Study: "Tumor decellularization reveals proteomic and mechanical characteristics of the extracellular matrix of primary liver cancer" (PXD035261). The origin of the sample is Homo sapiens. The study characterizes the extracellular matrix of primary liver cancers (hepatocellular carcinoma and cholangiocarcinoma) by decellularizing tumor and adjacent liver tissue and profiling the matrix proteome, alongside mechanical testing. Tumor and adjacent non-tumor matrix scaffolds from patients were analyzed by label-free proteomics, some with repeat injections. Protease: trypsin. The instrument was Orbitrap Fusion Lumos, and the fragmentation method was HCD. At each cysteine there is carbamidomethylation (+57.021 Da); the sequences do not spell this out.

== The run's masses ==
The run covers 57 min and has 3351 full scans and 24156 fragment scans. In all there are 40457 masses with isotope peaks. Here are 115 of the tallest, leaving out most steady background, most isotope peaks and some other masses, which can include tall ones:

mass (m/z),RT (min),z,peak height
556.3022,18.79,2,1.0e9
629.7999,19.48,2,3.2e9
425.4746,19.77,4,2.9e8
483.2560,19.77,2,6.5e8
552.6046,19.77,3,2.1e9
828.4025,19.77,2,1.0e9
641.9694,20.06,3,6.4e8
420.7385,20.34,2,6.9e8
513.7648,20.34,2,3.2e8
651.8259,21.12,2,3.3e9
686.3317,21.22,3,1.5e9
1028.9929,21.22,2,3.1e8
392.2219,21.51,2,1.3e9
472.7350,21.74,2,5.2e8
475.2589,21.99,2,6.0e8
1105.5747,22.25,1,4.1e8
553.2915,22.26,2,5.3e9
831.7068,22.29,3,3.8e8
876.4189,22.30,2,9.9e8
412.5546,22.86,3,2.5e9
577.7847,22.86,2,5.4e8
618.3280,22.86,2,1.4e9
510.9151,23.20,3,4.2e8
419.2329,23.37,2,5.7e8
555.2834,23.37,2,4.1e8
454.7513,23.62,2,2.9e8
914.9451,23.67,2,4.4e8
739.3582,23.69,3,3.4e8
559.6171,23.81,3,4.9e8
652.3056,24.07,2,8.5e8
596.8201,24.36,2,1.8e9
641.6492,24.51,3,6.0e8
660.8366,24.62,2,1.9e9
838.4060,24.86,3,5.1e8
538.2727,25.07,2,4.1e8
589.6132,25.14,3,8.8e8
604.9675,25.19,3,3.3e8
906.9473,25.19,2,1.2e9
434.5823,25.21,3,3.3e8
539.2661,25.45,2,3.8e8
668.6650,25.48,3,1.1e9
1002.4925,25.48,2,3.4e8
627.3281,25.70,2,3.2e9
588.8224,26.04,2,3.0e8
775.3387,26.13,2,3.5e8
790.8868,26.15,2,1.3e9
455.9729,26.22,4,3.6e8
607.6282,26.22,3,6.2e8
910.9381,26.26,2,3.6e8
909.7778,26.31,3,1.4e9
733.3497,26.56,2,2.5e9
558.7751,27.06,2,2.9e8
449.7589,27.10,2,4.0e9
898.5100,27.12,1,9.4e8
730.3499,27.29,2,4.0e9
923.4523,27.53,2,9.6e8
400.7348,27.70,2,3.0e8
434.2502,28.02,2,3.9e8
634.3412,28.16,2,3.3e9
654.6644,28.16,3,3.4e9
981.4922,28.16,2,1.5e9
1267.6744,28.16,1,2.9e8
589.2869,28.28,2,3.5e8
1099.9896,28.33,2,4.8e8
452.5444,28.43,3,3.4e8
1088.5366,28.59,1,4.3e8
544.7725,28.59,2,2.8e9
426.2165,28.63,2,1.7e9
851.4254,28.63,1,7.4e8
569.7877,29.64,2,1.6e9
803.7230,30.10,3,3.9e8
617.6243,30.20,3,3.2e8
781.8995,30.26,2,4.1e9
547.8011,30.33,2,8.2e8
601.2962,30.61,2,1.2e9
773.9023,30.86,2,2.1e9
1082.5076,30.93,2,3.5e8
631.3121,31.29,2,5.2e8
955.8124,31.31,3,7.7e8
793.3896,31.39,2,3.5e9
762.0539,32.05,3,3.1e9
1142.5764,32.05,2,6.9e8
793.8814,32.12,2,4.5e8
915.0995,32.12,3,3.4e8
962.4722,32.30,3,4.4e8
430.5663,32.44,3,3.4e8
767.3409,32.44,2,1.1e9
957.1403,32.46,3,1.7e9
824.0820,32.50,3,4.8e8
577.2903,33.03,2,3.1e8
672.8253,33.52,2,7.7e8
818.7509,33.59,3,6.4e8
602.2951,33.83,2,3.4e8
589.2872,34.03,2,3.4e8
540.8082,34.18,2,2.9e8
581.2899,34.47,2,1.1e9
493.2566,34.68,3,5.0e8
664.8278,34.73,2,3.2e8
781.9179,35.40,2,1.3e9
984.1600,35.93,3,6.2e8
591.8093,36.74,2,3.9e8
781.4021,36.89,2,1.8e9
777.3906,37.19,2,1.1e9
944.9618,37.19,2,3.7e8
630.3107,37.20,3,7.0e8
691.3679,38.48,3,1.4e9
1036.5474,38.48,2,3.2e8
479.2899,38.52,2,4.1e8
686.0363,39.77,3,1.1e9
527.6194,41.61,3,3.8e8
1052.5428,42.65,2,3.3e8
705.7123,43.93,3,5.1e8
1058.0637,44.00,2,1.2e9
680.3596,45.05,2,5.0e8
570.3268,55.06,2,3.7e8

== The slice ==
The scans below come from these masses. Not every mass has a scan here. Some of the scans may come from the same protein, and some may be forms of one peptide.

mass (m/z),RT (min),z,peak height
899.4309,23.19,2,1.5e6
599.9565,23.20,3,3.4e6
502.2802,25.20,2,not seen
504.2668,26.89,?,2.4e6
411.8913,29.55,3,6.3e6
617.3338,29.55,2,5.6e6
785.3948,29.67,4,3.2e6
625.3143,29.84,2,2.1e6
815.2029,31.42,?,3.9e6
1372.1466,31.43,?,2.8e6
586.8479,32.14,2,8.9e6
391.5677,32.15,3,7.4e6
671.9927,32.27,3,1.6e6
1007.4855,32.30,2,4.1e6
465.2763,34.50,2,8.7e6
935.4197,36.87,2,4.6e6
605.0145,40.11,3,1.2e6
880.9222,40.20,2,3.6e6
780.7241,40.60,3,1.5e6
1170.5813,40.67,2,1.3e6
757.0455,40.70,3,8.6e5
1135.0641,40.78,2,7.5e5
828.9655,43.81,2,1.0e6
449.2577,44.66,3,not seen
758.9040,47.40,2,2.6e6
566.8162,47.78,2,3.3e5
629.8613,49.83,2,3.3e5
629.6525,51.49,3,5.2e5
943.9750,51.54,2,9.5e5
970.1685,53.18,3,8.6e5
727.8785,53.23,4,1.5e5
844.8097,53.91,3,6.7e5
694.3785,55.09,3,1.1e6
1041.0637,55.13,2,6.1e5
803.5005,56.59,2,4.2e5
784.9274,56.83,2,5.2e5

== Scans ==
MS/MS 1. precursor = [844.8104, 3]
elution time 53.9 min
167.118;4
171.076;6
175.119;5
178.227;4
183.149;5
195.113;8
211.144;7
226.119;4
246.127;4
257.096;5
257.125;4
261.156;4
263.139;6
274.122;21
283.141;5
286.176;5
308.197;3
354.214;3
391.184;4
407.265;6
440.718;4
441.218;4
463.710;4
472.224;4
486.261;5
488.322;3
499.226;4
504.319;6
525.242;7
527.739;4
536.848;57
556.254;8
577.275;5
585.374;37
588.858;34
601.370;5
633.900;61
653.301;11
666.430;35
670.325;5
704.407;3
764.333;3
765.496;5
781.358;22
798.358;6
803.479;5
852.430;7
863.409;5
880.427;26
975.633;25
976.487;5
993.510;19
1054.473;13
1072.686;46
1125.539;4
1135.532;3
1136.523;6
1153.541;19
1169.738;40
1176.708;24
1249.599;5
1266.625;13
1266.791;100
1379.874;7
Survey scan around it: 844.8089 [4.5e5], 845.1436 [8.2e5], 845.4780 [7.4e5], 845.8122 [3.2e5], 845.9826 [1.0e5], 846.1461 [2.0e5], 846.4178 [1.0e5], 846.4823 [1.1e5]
Top candidate: LCPGGAGGQQQVLPPPPLVPVVPVR [99%]
Assigned peaks: y1 175.119, y6 666.430, y7 765.496, y9 975.633, y9^2 488.322, y10 1072.686, y10^2 536.848, y11 1169.738, y11^2 585.374, y12 1266.791, y12^2 633.900, y13 1379.874, b2 274.122, b6 556.254, b9 798.358, b11 1054.473, b12 1153.541, b13 1266.625, y3-17 354.214, b12-18 1135.532, b12-17 1136.523, b13-17 1249.599, a2 246.127, a12 1125.539, int. PP-28 167.118, int. LP-28 183.149, int. PP 195.113, int. LP 211.144, int. QQ 257.125, int. PGGA 283.141, int. LPP 308.197, int. VLPP 407.265, int. PPPLV 504.319, int. PPPPLV 601.370

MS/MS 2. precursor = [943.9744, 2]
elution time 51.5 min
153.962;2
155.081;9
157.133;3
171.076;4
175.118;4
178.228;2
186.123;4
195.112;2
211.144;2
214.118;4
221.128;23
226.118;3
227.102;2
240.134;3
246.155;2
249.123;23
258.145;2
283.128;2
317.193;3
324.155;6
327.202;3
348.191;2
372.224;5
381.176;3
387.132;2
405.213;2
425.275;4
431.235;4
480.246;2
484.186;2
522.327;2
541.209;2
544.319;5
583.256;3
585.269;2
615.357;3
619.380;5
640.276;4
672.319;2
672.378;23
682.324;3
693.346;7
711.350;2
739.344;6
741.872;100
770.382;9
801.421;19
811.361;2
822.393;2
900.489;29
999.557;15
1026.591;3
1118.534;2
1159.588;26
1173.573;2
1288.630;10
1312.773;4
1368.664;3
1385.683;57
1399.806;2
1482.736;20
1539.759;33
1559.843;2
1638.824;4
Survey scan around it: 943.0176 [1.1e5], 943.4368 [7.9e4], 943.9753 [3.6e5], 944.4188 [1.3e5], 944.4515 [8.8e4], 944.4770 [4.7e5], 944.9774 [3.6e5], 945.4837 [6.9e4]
Top candidate: TFVGPPECVVEGALNAAR [99%]
Assigned peaks: y1 175.118, y2 246.155, y3 317.193, y4 431.235, y5 544.319, y6 615.357, y7 672.378, y8 801.421, y9 900.489, y10 999.557, y11 1159.588, y12 1288.630, y13 1385.683, y13^2 693.346, y14 1482.736, y14^2 741.872, y15 1539.759, y15^2 770.382, y16 1638.824, b2 249.123, b3 348.191, b4 405.213, y13-17 1368.664, a2 221.128, int. GP 155.081, int. PP 195.112, int. PE 227.102, int. PPE 324.155, int. GPPE 381.176, int. PEC 387.132, int. PPEC 484.186, int. PPECV 583.256, int. PECVV 585.269, int. PPECVV 682.324

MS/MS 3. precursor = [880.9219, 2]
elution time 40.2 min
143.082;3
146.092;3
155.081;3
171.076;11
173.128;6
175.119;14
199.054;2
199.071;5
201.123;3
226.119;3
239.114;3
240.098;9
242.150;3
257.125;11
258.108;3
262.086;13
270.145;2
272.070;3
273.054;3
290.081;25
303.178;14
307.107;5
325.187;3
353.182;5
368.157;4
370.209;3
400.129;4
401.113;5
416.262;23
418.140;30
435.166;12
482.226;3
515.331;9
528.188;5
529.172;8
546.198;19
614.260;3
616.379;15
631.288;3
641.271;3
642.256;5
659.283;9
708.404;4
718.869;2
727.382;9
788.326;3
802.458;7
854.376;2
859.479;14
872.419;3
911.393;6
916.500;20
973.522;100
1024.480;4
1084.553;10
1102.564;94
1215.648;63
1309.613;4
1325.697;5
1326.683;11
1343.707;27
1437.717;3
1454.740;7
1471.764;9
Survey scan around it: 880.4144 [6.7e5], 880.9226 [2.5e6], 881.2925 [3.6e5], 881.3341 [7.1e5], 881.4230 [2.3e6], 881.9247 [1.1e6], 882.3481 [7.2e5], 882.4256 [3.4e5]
Top candidate: CEQQLEGGGWTVIQR [99%]
Assigned peaks: y1 175.119, y2 303.178, y3 416.262, y4 515.331, y5 616.379, y6 802.458, y7 859.479, y8 916.500, y9 973.522, y10 1102.564, y11 1215.648, y12 1343.707, y13 1471.764, b2 290.081, b3 418.140, b4 546.198, b5 659.283, b6 788.326, y10-18 1084.553, y12-18 1325.697, y12-17 1326.683, y13-17 1454.740, y13-18^2 727.382, b2-18 272.070, b3-18 400.129, b3-17 401.113, b4-18 528.188, b4-17 529.172, b5-18 641.271, b5-17 642.256, a2 262.086, a5 631.288, p-17^2 872.419, int. TV-28 173.128, int. TV 201.123, int. EQ-18 240.098, int. QL 242.150, int. QQ 257.125, int. EQ 258.108, int. QQL 370.209

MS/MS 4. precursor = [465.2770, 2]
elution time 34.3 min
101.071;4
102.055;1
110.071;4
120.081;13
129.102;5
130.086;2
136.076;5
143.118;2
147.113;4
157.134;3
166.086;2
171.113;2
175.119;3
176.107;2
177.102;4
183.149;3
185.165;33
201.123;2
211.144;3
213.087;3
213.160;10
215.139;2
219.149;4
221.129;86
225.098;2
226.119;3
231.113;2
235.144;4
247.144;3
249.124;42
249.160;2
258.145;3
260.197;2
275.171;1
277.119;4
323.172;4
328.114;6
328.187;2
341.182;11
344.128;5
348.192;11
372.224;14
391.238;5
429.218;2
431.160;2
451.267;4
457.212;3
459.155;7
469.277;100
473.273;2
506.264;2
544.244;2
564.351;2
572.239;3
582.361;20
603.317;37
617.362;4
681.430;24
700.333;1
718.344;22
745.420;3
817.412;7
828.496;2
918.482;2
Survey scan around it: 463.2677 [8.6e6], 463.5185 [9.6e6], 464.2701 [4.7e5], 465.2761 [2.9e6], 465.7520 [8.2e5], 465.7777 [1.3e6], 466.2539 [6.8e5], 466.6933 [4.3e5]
Top candidate: TFVLPPQK [99%]
Assigned peaks: y1 147.113, y2 275.171, y3 372.224, y4 469.277, y4^2 235.144, y5 582.361, y6 681.430, y7 828.496, b2 249.124, b3 348.192, y1-18 129.102, y1-17 130.086, y2-17 258.145, y4-18 451.267, b2-18 231.113, a2 221.129, int. LP-28 183.149, int. VL-28 185.165, int. LP 211.144, int. VL 213.160, int. FV-28 219.149, int. PQ 226.119, int. FV 247.144, int. PPQ 323.172, imm(Q) 101.071, imm(F) 120.081

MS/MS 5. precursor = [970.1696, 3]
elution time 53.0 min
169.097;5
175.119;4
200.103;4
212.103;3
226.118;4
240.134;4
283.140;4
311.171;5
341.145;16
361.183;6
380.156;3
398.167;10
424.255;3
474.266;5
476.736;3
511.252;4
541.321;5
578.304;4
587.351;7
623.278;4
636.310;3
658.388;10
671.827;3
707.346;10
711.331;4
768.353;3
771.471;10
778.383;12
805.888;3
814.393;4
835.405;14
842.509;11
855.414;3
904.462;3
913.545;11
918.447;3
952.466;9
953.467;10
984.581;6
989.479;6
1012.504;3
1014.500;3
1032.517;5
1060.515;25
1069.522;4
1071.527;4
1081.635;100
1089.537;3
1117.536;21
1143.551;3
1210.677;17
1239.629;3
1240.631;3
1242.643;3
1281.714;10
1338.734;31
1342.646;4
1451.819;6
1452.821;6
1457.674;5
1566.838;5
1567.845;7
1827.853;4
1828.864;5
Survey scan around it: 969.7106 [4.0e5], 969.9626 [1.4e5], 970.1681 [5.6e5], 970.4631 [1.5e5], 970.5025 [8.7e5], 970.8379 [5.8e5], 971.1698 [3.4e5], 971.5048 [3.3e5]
Top candidate: AQLQHEAGPGAGPGADLGAEPAAALALLGER [99%]
Assigned peaks: y1 175.119, y3 361.183, y4 474.266, y5 587.351, y6 658.388, y7 771.471, y8 842.509, y9 913.545, y10 984.581, y11 1081.635, y11^2 541.321, y12 1210.677, y13 1281.714, y14 1338.734, y15 1451.819, y16 1566.838, b2 200.103, b5 578.304, b6 707.346, b7 778.383, b8 835.405, b10 989.479, b11 1060.515, b12 1117.536, b14^2 636.310, b15 1342.646, b15^2 671.827, b16 1457.674, b18^2 814.393, b20 1827.853, b24^2 1069.522, b18-17^2 805.888, a11 1032.517, a12 1089.537, int. PA 169.097, int. GPG 212.103, int. AGP 226.118, int. PAA 240.134, int. AGPG 283.140, int. PAAA 311.171, int. PGAD 341.145, int. PAAAL 424.255, int. PGADLG 511.252, y15+i 1452.821, y16+i 1567.845, b20+i 1828.864

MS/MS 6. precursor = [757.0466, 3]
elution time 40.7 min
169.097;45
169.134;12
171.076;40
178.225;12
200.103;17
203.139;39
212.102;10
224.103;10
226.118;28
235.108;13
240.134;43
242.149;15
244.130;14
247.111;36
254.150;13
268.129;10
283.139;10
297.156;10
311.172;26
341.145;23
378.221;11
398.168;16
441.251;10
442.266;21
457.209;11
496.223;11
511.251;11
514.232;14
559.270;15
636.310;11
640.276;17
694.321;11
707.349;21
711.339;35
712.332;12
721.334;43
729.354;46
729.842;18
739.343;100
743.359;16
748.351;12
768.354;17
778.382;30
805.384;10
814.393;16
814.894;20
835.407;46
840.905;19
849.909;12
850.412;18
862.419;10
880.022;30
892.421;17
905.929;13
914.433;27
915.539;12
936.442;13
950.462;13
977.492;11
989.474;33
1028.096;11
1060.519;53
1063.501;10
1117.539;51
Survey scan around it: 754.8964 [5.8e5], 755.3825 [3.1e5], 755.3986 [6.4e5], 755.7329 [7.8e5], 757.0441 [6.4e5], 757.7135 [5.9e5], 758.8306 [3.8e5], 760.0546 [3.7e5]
Compared with scan 5, the neutral mass is about 639.37 Da lighter. The peaks in common include scan 5's b6, b7, b8, b10, b11, b12, b14^2 and b18^2. Moved by the same mass: scan 5's y8 to 203.139 (y2 here), y11 to 442.266 (y5 here).
Top candidate: AQLQHEAGPGAGPGADLGAEPAAAL [99%]
Assigned peaks: y2 203.139, y5 442.266, b2 200.103, b4 441.251, b6 707.349, b7 778.382, b8 835.407, b10 989.474, b11 1060.519, b12 1117.539, b12^2 559.270, b14^2 636.310, b18^2 814.393, b19^2 849.909, b20^2 914.433, b18-18^2 805.384, b19-18^2 840.905, b20-17^2 905.929, int. GPG 212.102, int. AGP 226.118, int. PAA 240.134, int. LGA 242.149, int. AGPG 283.139, int. PAAA 311.172, int. PGAD 341.145, int. PGADLG 511.251, b18^2+i 814.894, b19^2+i 850.412

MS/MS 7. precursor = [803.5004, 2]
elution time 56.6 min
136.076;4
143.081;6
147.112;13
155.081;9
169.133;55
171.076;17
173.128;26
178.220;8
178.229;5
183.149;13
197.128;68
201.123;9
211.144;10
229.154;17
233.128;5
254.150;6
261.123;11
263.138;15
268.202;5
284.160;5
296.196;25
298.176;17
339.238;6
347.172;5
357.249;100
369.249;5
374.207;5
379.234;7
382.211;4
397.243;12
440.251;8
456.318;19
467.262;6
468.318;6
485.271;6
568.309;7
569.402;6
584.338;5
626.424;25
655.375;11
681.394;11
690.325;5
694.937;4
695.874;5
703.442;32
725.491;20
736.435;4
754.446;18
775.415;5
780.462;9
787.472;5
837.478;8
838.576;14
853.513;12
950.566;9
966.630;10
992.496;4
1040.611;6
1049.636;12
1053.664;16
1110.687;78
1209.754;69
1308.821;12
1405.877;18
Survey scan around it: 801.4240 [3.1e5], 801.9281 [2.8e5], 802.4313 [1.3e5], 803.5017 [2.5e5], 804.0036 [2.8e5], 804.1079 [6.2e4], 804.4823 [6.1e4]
Top candidate: SLPVVGSQLVGLVPLK [99%]
Assigned peaks: y1 147.112, y3 357.249, y4 456.318, y5 569.402, y6 626.424, y7 725.491, y8 838.576, y9 966.630, y10 1053.664, y11 1110.687, y12 1209.754, y13 1308.821, y14 1405.877, y14^2 703.442, b2 201.123, b3 298.176, b4 397.243, y3-18 339.238, b4-18 379.234, a2 173.128, a4 369.249, int. PV-28 169.133, int. LP-28 183.149, int. PV 197.128, int. LP 211.144, int. PVV 296.196, int. PVVGS 440.251, int. PVVGSQ 568.309

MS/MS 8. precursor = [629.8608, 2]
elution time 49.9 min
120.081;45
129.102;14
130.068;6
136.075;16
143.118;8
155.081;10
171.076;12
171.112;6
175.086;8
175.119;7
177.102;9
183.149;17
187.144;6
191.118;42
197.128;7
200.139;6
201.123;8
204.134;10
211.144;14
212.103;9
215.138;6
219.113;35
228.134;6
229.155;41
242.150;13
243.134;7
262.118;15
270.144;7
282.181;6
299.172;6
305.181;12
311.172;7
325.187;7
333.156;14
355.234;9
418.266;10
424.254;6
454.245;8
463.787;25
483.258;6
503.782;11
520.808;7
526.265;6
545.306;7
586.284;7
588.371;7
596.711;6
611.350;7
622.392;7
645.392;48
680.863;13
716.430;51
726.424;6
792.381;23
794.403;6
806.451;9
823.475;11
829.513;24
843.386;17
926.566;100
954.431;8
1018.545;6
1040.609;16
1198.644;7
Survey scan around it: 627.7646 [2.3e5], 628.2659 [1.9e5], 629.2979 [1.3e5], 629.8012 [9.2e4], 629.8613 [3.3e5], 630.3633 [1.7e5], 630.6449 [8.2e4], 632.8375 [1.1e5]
Top candidate: AFNPLAGGLLTGK [99%]
Assigned peaks: y2 204.134, y3 305.181, y4 418.266, y6 588.371, y7 645.392, y8 716.430, y9 829.513, y10 926.566, y10^2 463.787, y11 1040.609, y11^2 520.808, b2 219.113, b3 333.156, y1-18 129.102, b5-17 526.265, a2 191.118, int. GL-28 143.118, int. GL 171.112, int. PL-28 183.149, int. LT-28 187.144, int. LT-18 197.128, int. PL 211.144, int. NP 212.103, int. LT 215.138, int. GGL 228.134, int. LAG 242.150, int. FN 262.118, int. PLA 282.181, int. LAGG 299.172, int. NPL 325.187, imm(F) 120.081

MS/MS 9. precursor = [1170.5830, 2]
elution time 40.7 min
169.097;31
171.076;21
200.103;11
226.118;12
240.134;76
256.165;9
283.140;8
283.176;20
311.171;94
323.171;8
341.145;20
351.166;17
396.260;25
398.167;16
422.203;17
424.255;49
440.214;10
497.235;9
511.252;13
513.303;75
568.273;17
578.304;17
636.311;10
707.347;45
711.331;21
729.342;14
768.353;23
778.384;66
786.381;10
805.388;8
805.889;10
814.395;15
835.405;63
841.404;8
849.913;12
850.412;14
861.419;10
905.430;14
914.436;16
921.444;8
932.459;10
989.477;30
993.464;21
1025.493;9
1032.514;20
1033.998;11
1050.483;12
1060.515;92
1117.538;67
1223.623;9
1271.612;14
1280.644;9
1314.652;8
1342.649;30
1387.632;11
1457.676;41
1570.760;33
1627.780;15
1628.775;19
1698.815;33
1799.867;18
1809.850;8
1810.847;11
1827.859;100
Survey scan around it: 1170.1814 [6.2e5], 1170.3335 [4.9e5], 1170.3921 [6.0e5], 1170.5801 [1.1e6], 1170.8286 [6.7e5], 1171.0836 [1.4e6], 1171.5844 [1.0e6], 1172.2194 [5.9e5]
Against scan 6, this peptide measures about 71.03 Da heavier. The two peak together, so the shorter may have broken off the longer in the ion source. The peaks in common include scan 6's b8, b10, b11, b12, b14^2, b18^2, b19^2 and b20^2. Shifted by that mass: scan 6's y5 to 513.303 (y6 here).
Top candidate: AQLQHEAGPGAGPGADLGAEPAAALA [99%]
Assigned peaks: y6 513.303, y14 1223.623, y15 1280.644, b2 200.103, b5 578.304, b6 707.347, b7 778.384, b8 835.405, b9 932.459, b10 989.477, b11 1060.515, b12 1117.538, b14 1271.612, b14^2 636.311, b15 1342.649, b16 1457.676, b16^2 729.342, b17 1570.760, b18 1627.780, b18^2 814.395, b19 1698.815, b19^2 849.913, b20 1827.859, b20^2 914.436, b23^2 1033.998, y3-18 256.165, b18-18^2 805.388, b19-17^2 841.404, b20-18 1809.850, b20-17 1810.847, b20-18^2 905.430, b23-17^2 1025.493, a15 1314.652, a20 1799.867, int. PA 169.097, int. AGP 226.118, int. PAA 240.134, int. AGPG 283.140, int. PAAA 311.171, int. PGAD 341.145, int. PAAAL 424.255, int. PGADLG 511.252, b18-18^2+i 805.889, b19^2+i 850.412, b18+i 1628.775

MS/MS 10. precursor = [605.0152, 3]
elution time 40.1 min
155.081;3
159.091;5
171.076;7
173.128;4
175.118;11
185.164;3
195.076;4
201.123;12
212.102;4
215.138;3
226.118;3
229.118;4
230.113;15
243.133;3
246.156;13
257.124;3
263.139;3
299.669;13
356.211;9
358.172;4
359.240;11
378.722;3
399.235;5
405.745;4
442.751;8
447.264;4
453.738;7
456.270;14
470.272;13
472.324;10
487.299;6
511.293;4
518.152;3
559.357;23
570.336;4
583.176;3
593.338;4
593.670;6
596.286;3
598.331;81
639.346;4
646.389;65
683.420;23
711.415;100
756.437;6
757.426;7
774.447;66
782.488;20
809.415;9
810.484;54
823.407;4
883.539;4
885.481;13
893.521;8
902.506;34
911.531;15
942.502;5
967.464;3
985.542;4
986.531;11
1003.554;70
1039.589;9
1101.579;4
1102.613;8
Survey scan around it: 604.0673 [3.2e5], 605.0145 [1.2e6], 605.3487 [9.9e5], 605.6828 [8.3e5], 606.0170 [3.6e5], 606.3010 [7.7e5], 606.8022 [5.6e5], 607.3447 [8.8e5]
Top candidate: RELAQLVTQQSSLIAR [99%]
Assigned peaks: y1 175.118, y2 246.156, y3 359.240, y4 472.324, y5 559.357, y6 646.389, y7 774.447, y8 902.506, y9 1003.554, y10 1102.613, b3 399.235, b4 470.272, b5 598.331, b5^2 299.669, b6 711.415, b6^2 356.211, b7 810.484, b7^2 405.745, b8 911.531, b8^2 456.270, b9 1039.589, y7-18 756.437, y7-17 757.426, y7-18^2 378.722, y8-17 885.481, y8-18^2 442.751, y9-18 985.542, y9-17 986.531, b8-18 893.521, b8-18^2 447.264, b9-18^2 511.293, a5 570.336, a6 683.420, a7 782.488, a8 883.539, int. VT-28 173.128, int. VT 201.123, int. TQ-18 212.102, int. EL-28 215.138, int. TQ 230.113, int. EL 243.133, int. QQ 257.124, int. TQQ 358.172

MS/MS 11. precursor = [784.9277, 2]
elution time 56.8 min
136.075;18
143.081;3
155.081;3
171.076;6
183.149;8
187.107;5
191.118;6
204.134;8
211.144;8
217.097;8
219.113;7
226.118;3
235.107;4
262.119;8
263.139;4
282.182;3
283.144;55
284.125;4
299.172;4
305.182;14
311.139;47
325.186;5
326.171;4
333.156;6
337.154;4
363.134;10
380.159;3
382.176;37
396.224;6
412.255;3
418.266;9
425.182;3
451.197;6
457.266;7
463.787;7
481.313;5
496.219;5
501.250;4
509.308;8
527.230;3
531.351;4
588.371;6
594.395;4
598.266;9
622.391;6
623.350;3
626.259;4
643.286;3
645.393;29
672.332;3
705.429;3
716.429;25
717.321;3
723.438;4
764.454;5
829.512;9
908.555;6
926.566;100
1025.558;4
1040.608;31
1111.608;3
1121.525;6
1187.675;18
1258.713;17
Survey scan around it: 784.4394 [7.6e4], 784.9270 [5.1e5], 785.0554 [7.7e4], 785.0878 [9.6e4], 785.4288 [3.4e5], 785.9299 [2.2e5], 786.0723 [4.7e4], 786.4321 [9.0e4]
Relative to scan 8, this peptide measures about 310.13 Da heavier. Shared peaks include that scan's y4, y6, y7, y8, y9, y10, y10^2 and y11. Shifted by that mass: that scan's b3 to 643.286 (b5 here).
Top candidate: FYAFNPLAGGLLTGK [99%]
Assigned peaks: y2 204.134, y3 305.182, y4 418.266, y5 531.351, y6 588.371, y7 645.393, y8 716.429, y9 829.512, y10 926.566, y10^2 463.787, y11 1040.608, y12 1187.675, y13 1258.713, b2 311.139, b3 382.176, b5 643.286, y2-17 187.107, y10-18 908.555, b5-17 626.259, a2 283.144, int. PL-28 183.149, int. AF-28 191.118, int. PL 211.144, int. AF 219.113, int. YA 235.107, int. FN 262.119, int. PLA 282.182, int. LAGG 299.172, int. NPL 325.186, int. AFN 333.156, int. NPLA 396.224, int. YAFN 496.219, int. PLAGGL 509.308, imm(Y) 136.075

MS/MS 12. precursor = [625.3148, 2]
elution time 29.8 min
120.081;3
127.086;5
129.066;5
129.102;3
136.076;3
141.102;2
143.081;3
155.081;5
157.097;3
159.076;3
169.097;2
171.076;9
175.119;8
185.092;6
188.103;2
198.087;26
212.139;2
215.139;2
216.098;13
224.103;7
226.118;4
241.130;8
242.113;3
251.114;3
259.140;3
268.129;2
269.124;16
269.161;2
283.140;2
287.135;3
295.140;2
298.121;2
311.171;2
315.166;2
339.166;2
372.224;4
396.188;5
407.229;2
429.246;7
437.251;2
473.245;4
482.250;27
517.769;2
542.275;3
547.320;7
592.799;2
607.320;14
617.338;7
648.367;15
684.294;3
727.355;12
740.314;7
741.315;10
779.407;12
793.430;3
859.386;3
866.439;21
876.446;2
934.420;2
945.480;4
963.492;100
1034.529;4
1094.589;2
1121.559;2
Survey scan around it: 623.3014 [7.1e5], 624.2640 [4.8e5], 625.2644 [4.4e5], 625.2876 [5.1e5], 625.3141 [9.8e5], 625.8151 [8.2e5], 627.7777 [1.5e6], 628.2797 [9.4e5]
Top candidate: GASAPSMTSATLR [99%]
Assigned peaks: y1 175.119, y5 547.320, y6 648.367, y7 779.407, y8 866.439, y9 963.492, y9^2 482.250, y10 1034.529, y10^2 517.769, y11 1121.559, b2 129.066, b3 216.098, b4 287.135, y3-17 372.224, y9-18 945.480, y9-18^2 473.245, b3-18 198.087, b4-18 269.124, a3 188.103, a4 259.140, int. AP-28 141.102, int. PS-28 157.097, int. AS 159.076, int. AP 169.097, int. PS 185.092, int. TL 215.139

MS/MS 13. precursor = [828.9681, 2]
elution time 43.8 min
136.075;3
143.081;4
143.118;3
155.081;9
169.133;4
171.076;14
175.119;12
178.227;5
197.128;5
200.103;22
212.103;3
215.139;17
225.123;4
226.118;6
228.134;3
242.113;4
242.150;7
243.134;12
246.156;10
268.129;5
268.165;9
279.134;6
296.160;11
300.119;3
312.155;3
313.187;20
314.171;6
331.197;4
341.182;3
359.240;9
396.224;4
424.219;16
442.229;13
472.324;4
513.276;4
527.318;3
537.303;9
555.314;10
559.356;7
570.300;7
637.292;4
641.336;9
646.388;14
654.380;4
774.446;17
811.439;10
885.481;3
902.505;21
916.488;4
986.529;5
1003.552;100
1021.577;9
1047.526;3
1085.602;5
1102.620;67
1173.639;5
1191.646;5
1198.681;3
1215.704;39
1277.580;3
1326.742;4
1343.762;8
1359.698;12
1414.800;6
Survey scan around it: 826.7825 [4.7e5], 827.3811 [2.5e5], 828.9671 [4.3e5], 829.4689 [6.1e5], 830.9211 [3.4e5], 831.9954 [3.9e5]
Against scan 10, the neutral mass is about 156.10 Da lighter. Shared peaks include that scan's y3, y4, y5, y6, y7, y8, y9 and y10. Shifted by that mass: that scan's b3 to 243.134 (b2 here), b4 to 314.171 (b3 here), b5 to 442.229 (b4 here), b6 to 555.314 (b5 here), b7 to 654.380 (b6 here).
Top candidate: ELAQLVTQQSSLIAR [99%]
Assigned peaks: y1 175.119, y2 246.156, y3 359.240, y4 472.324, y5 559.356, y6 646.388, y7 774.446, y8 902.505, y9 1003.552, y10 1102.620, y11 1215.704, y12 1343.762, y13 1414.800, b2 243.134, b3 314.171, b4 442.229, b5 555.314, b6 654.380, y8-17 885.481, y9-17 986.529, y10-17 1085.602, y11-17 1198.681, y12-17 1326.742, b2-18 225.123, b3-18 296.160, b4-18 424.219, b5-18 537.303, a2 215.139, a5 527.318, int. AQ 200.103, int. QL 242.150, int. LAQ 313.187

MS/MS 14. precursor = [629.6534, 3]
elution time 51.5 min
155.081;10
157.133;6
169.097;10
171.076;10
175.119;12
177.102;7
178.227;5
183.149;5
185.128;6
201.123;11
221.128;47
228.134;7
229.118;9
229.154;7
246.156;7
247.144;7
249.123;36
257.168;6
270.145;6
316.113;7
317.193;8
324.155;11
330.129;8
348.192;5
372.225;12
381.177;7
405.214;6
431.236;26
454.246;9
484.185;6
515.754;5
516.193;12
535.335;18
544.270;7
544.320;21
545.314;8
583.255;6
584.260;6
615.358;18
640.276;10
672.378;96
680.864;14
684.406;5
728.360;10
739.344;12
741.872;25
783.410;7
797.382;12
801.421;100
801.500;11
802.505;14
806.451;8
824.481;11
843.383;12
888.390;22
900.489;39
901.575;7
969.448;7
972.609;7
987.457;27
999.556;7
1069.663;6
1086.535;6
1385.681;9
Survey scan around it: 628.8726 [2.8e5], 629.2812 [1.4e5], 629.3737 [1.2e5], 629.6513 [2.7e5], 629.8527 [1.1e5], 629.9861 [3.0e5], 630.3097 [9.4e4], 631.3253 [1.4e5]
The same neutral mass as scan 2, at another charge and at about the same time. Recurring here: that scan's y5, y6, y7, y8, y9, y10, y13 and y14^2.
Top candidate: TFVGPPECVVEGALNAAR [99%]
Assigned peaks: y1 175.119, y2 246.156, y3 317.193, y4 431.236, y5 544.320, y6 615.358, y7 672.378, y8 801.421, y9 900.489, y10 999.556, y13 1385.681, y14^2 741.872, b2 249.123, b3 348.192, b4 405.214, b7 728.360, b8 888.390, b9 987.457, b10 1086.535, y8-18 783.410, b9-18 969.448, a2 221.128, int. GP 155.081, int. AL-28 157.133, int. AL 185.128, int. VE-28 201.123, int. LN 228.134, int. VE 229.118, int. FV 247.144, int. PPE 324.155, int. GPPE 381.177, int. PPEC 484.185, int. PPECV 583.255

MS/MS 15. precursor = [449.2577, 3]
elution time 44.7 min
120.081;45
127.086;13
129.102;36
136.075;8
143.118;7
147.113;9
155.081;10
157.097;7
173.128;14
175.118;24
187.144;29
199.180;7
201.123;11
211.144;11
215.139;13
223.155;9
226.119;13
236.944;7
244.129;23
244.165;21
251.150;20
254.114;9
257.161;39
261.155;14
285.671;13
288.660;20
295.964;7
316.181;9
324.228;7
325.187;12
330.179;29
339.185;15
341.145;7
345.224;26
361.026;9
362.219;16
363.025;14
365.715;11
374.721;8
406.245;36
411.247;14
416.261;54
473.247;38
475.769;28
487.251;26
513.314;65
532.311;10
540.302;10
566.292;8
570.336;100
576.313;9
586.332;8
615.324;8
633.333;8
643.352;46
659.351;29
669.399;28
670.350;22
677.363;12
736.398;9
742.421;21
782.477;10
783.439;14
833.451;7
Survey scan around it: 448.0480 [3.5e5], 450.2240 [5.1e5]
Top candidate: PPGPLGKEGPAGLR [60%]
Assigned peaks: y1 175.118, y3 345.224, y4 416.261, y5 513.314, y5^2 257.161, y6 570.336, y6^2 285.671, b9 833.451, b13^2 586.332, int. GPA 226.119, int. GPLG 325.187

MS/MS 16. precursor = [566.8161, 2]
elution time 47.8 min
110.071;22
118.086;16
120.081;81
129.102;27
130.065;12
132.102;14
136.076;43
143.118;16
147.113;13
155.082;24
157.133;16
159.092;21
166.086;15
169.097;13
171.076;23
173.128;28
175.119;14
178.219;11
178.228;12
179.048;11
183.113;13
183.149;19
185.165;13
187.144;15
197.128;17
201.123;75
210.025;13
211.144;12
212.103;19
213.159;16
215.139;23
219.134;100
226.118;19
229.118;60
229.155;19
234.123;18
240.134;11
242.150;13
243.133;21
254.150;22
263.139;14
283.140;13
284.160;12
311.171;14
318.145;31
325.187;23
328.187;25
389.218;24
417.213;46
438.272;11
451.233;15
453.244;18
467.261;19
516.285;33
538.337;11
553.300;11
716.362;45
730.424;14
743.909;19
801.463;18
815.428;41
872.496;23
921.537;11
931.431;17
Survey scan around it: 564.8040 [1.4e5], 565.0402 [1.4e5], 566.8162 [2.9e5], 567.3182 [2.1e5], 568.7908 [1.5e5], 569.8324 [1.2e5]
Top candidate: VEVAPGYVVTV [99%]
Assigned peaks: y1 118.086, y2 219.134, b2 229.118, b3 328.187, b6 553.300, b7 716.362, b8 815.428, a2 201.123, int. APG 226.118, int. PGY 318.145, int. VAPG 325.187, int. PGYV 417.213, int. PGYVV 516.285, imm(Y) 136.076

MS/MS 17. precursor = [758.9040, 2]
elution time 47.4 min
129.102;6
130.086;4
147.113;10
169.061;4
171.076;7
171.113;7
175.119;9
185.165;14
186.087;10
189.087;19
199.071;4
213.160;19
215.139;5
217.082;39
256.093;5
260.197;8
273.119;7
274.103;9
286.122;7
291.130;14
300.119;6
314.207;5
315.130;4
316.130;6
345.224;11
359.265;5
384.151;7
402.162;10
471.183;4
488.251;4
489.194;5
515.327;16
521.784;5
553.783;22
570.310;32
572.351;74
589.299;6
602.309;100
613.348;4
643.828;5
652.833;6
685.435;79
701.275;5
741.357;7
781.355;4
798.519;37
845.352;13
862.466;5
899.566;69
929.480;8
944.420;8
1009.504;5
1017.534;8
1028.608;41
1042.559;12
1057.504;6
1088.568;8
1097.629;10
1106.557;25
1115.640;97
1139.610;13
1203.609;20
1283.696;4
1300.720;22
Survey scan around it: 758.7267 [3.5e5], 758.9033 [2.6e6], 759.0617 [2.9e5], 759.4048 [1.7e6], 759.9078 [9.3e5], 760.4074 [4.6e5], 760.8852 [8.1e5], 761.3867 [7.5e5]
Top candidate: SEGQSETILGGLGLR [99%]
Assigned peaks: y1 175.119, y3 345.224, y5 515.327, y6 572.351, y7 685.435, y8 798.519, y9 899.566, y10 1028.608, y11 1115.640, y13 1300.720, b2 217.082, b3 274.103, b4 402.162, b5 489.194, y11-18 1097.629, y12-18^2 613.348, y13-17 1283.696, b2-18 199.071, b3-18 256.093, b4-18 384.151, b5-18 471.183, b7-18 701.275, a2 189.087, int. LG 171.113, int. GQ 186.087, int. TI 215.139, int. GQS 273.119, int. EGQ 315.130

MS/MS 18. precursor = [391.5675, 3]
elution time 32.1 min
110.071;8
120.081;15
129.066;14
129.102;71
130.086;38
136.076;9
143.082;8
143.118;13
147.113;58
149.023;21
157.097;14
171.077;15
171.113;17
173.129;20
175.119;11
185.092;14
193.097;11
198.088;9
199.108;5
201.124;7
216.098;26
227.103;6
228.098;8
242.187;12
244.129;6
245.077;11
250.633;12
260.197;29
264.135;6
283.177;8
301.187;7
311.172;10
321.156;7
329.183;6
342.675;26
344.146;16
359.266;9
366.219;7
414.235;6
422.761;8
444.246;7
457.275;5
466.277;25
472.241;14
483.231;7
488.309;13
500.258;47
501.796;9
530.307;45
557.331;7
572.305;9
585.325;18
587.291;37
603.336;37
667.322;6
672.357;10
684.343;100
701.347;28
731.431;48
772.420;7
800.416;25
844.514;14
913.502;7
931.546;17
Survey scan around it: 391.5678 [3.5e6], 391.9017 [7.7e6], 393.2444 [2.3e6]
Top candidate: LGASLKDEVLK [99%]
Assigned peaks: y1 147.113, y2 260.197, y3 359.266, y4 488.309, y5 603.336, y6 731.431, y6^2 366.219, y7 844.514, y7^2 422.761, y8 931.546, y8^2 466.277, y9^2 501.796, y10^2 530.307, b2 171.113, b4 329.183, b9 913.502, y1-18 129.102, y1-17 130.086, y2-18 242.187, y5-18 585.325, y8-18^2 457.275, b4-18 311.172, a2 143.118, a4 301.187, int. GAS-18 198.088, int. GAS 216.098, int. DEV 344.146, int. SLKD 444.246, int. KDEV 472.241

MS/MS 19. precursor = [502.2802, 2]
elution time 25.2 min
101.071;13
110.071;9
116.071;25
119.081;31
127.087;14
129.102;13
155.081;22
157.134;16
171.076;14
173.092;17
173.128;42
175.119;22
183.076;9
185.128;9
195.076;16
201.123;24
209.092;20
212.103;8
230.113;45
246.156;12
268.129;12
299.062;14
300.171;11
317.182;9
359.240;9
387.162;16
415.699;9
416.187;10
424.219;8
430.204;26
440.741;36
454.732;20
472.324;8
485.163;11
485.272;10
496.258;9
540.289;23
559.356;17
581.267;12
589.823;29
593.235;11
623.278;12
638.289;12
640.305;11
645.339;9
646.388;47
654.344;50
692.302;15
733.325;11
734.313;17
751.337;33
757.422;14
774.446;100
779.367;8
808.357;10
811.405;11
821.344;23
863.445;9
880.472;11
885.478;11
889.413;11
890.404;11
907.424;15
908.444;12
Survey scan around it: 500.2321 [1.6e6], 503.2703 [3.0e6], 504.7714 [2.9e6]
Against scan 13, this peptide measures about 653.38 Da lighter. The peaks in common include that scan's y1, y2, y3, y4, y5, y6 and y7.
Top candidate: TQQSSLIAR [99%]
Assigned peaks: y1 175.119, y2 246.156, y3 359.240, y4 472.324, y5 559.356, y6 646.388, y7 774.446, b2 230.113, y7-17 757.422, y8-17 885.478, b2-18 212.103, imm(Q) 101.071

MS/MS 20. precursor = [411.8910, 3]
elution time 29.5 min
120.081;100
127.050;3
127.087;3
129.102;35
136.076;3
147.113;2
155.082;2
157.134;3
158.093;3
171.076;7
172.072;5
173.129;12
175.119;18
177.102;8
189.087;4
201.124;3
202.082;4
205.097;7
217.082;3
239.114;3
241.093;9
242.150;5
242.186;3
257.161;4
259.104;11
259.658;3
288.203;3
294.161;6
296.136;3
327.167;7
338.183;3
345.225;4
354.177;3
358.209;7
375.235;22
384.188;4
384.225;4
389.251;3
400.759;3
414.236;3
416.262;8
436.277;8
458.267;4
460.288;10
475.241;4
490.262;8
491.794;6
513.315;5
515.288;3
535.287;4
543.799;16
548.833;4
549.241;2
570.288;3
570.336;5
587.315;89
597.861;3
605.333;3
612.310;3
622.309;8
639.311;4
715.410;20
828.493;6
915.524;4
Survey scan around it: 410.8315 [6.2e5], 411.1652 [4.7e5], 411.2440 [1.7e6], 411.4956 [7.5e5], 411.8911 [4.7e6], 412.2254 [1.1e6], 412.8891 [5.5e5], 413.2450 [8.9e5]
Top candidate: FGNSLKPDSLR [99%]
Assigned peaks: y1 175.119, y2 288.203, y3 375.235, y4 490.262, y5 587.315, y5^2 294.161, y6 715.410, y6^2 358.209, y7 828.493, y8 915.524, y8^2 458.267, y9^2 515.288, y10^2 543.799, b2 205.097, y1-17 158.093, y5-17 570.288, y10-17^2 535.287, a2 177.102, int. GN 172.072, int. SL-28 173.129, int. SL 201.124, int. NS 202.082, int. GNS-18 241.093, int. LK 242.186, int. GNS 259.104, imm(F) 120.081

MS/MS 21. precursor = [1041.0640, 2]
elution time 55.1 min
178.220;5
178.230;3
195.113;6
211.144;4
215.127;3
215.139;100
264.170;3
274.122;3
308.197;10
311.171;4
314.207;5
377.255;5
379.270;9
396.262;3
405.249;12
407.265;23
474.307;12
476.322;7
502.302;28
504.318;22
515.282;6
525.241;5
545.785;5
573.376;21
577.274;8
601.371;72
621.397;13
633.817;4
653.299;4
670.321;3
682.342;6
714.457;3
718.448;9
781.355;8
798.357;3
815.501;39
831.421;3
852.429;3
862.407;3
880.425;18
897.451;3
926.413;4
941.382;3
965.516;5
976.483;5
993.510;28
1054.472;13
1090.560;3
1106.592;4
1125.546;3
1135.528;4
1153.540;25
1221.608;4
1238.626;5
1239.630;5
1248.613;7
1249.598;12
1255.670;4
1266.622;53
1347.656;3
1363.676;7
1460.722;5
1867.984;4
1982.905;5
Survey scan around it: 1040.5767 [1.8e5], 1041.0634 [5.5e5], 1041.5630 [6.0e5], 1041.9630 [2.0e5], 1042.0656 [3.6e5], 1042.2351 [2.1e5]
Compared with scan 1, the neutral mass is about 451.30 Da lighter. Shared peaks include that scan's b2, b9, b11, b12 and b13. Moved by the same mass: that scan's y6 to 215.139 (y2 here), y7 to 314.207 (y3 here), y10 to 621.397 (y6 here), y11 to 718.448 (y7 here), y12 to 815.501 (y8 here).
Top candidate: LCPGGAGGQQQVLPPPPLVPV [99%]
Assigned peaks: y2 215.139, y3 314.207, y6 621.397, y7 718.448, y8 815.501, b2 274.122, b9 798.357, b10 926.413, b11 1054.472, b12 1153.540, b13 1266.622, b14 1363.676, b15 1460.722, b12-18 1135.528, b13-18 1248.613, b13-17 1249.598, a12 1125.546, a13 1238.626, int. PP 195.113, int. LP 211.144, int. LPP 308.197, int. LPPP 405.249, int. VLPP 407.265, int. PPPPL 502.302, int. PPPLV 504.318, int. PPPPLV 601.371, a13+i 1239.630

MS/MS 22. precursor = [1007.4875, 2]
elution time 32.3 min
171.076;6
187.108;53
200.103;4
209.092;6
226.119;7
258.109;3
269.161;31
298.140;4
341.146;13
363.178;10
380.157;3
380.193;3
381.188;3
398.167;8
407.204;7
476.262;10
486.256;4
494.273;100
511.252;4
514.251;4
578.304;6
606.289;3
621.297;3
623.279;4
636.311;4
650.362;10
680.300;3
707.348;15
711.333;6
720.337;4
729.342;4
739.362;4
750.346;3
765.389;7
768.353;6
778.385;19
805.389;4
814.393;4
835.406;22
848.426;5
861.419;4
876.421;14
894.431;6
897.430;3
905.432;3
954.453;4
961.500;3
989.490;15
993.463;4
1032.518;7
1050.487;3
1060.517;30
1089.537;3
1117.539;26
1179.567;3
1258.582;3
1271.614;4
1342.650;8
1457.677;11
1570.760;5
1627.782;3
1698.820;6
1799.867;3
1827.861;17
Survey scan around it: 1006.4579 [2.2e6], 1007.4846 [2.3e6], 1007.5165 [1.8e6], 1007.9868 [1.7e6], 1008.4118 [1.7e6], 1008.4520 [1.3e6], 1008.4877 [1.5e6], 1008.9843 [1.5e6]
Against scan 6, the neutral mass is about 255.16 Da lighter. The peaks in common include scan 6's b2, b6, b7, b8, b11, b12, b14^2 and b18^2. Shifted by that mass: scan 6's y5 to 187.108 (y2 here).
Top candidate: AQLQHEAGPGAGPGADLGAEPA [99%]
Assigned peaks: y2 187.108, y10 897.430, y11 954.453, y14 1179.567, b2 200.103, b5 578.304, b6 707.348, b7 778.385, b8 835.406, b11 1060.517, b12 1117.539, b14 1271.614, b14^2 636.311, b15 1342.650, b16 1457.677, b16^2 729.342, b17 1570.760, b18 1627.782, b18^2 814.393, b19 1698.820, b20 1827.861, y3-18 298.140, b16-18^2 720.337, b18-18^2 805.389, b20-18^2 905.432, a11 1032.518, a12 1089.537, a20 1799.867, int. AGP 226.119, int. EAG 258.109, int. PGAD 341.146, int. PGAGP 380.193, int. PGADLG 511.252

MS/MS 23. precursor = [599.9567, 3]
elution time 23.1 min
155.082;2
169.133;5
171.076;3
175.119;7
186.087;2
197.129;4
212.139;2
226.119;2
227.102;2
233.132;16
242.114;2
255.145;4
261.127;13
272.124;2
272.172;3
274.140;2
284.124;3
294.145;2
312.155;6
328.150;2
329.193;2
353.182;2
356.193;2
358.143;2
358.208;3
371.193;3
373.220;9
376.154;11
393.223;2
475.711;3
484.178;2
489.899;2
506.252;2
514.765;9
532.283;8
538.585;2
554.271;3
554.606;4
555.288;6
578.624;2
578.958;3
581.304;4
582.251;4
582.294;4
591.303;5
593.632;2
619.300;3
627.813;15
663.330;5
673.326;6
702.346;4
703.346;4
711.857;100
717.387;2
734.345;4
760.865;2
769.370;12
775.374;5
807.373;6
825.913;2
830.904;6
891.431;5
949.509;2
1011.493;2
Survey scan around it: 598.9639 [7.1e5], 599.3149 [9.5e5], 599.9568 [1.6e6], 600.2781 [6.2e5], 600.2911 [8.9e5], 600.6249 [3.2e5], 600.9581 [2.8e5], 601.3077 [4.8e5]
Top candidate: M(+15.99)LDPAPEPQRDQTQR [99%]
Assigned peaks: y1 175.119, y4 532.283, y8^2 514.765, y10^2 627.813, y11^2 663.330, y12^2 711.857, y13^2 769.370, y14^2 825.913, b2 261.127, b3 376.154, y8-17 1011.493, y8-17^2 506.252, y10-17^2 619.300, y12-17^2 703.346, y13-17^2 760.865, b2-64 197.129, b3-64 312.155, b3-18 358.143, a2 233.132, p-64^3 578.624, int. PQ 226.119, int. PE 227.102, int. DPA 284.124, p-64^3+i 578.958

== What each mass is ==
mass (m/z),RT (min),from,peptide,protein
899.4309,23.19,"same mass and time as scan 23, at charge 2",M(+15.99)LDPAPEPQRDQTQR,ANGPTL6
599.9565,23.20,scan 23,M(+15.99)LDPAPEPQRDQTQR,ANGPTL6
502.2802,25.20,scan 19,TQQSSLIAR,ANGPTL6
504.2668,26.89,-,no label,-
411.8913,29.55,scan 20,FGNSLKPDSLR,AKR7A3
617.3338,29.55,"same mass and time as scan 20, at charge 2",FGNSLKPDSLR,AKR7A3
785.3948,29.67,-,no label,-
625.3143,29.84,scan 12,GASAPSMTSATLR,AKR7A3
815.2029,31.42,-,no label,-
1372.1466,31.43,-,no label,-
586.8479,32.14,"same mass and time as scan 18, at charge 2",LGASLKDEVLK,RPS2
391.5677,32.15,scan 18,LGASLKDEVLK,RPS2
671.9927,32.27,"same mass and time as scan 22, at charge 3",AQLQHEAGPGAGPGADLGAEPA,ANGPTL6
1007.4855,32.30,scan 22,AQLQHEAGPGAGPGADLGAEPA,ANGPTL6
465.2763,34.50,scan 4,TFVLPPQK,ANGPTL6
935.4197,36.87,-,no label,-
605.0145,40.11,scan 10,RELAQLVTQQSSLIAR,ANGPTL6
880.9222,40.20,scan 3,CEQQLEGGGWTVIQR,ANGPTL6
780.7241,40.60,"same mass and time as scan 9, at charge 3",AQLQHEAGPGAGPGADLGAEPAAALA,ANGPTL6
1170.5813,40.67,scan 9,AQLQHEAGPGAGPGADLGAEPAAALA,ANGPTL6
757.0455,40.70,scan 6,AQLQHEAGPGAGPGADLGAEPAAAL,ANGPTL6
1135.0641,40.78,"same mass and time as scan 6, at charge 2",AQLQHEAGPGAGPGADLGAEPAAAL,ANGPTL6
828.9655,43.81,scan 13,ELAQLVTQQSSLIAR,ANGPTL6
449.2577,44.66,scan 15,PPGPLGKEGPAGLR (uncertain),"COL5A3, if the peptide is right"
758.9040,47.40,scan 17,SEGQSETILGGLGLR,AKR7A3
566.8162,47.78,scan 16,VEVAPGYVVTV,ACY1
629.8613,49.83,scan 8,AFNPLAGGLLTGK,AKR7A3
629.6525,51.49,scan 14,TFVGPPECVVEGALNAAR,FTCD
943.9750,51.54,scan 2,TFVGPPECVVEGALNAAR,FTCD
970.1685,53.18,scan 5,AQLQHEAGPGAGPGADLGAEPAAALALLGER,ANGPTL6
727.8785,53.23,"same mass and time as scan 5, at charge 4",AQLQHEAGPGAGPGADLGAEPAAALALLGER,ANGPTL6
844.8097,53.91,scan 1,LCPGGAGGQQQVLPPPPLVPVVPVR,ANGPTL6
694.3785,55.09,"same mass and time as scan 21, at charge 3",LCPGGAGGQQQVLPPPPLVPV,ANGPTL6
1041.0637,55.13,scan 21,LCPGGAGGQQQVLPPPPLVPV,ANGPTL6
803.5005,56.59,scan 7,SLPVVGSQLVGLVPLK,FTCD
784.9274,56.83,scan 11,FYAFNPLAGGLLTGK,AKR7A3

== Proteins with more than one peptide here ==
- Scans 1, 3, 4, 5, 6, 9, 10, 13, 19, 21, 22 and 23: 12 peptides of Angiopoietin-related protein 6 (ANGPTL6, Q8NI99). These scans cover residues 30-37, 112-142, 165-180, 184-208, 219-233 and 287-301 of its 470 residues.
- Scans 2, 7 and 14: 2 peptides of Formimidoyltransferase-cyclodeaminase (FTCD, O95954). These scans cover residues 50-67 and 261-276 of its 541 residues.
- Scans 8, 11, 12, 17 and 20: 5 peptides of Aldo-keto reductase family 7 member A3 (AKR7A3, O95154). These scans cover residues 50-64, 82-92, 194-208 and 257-269 of its 331 residues.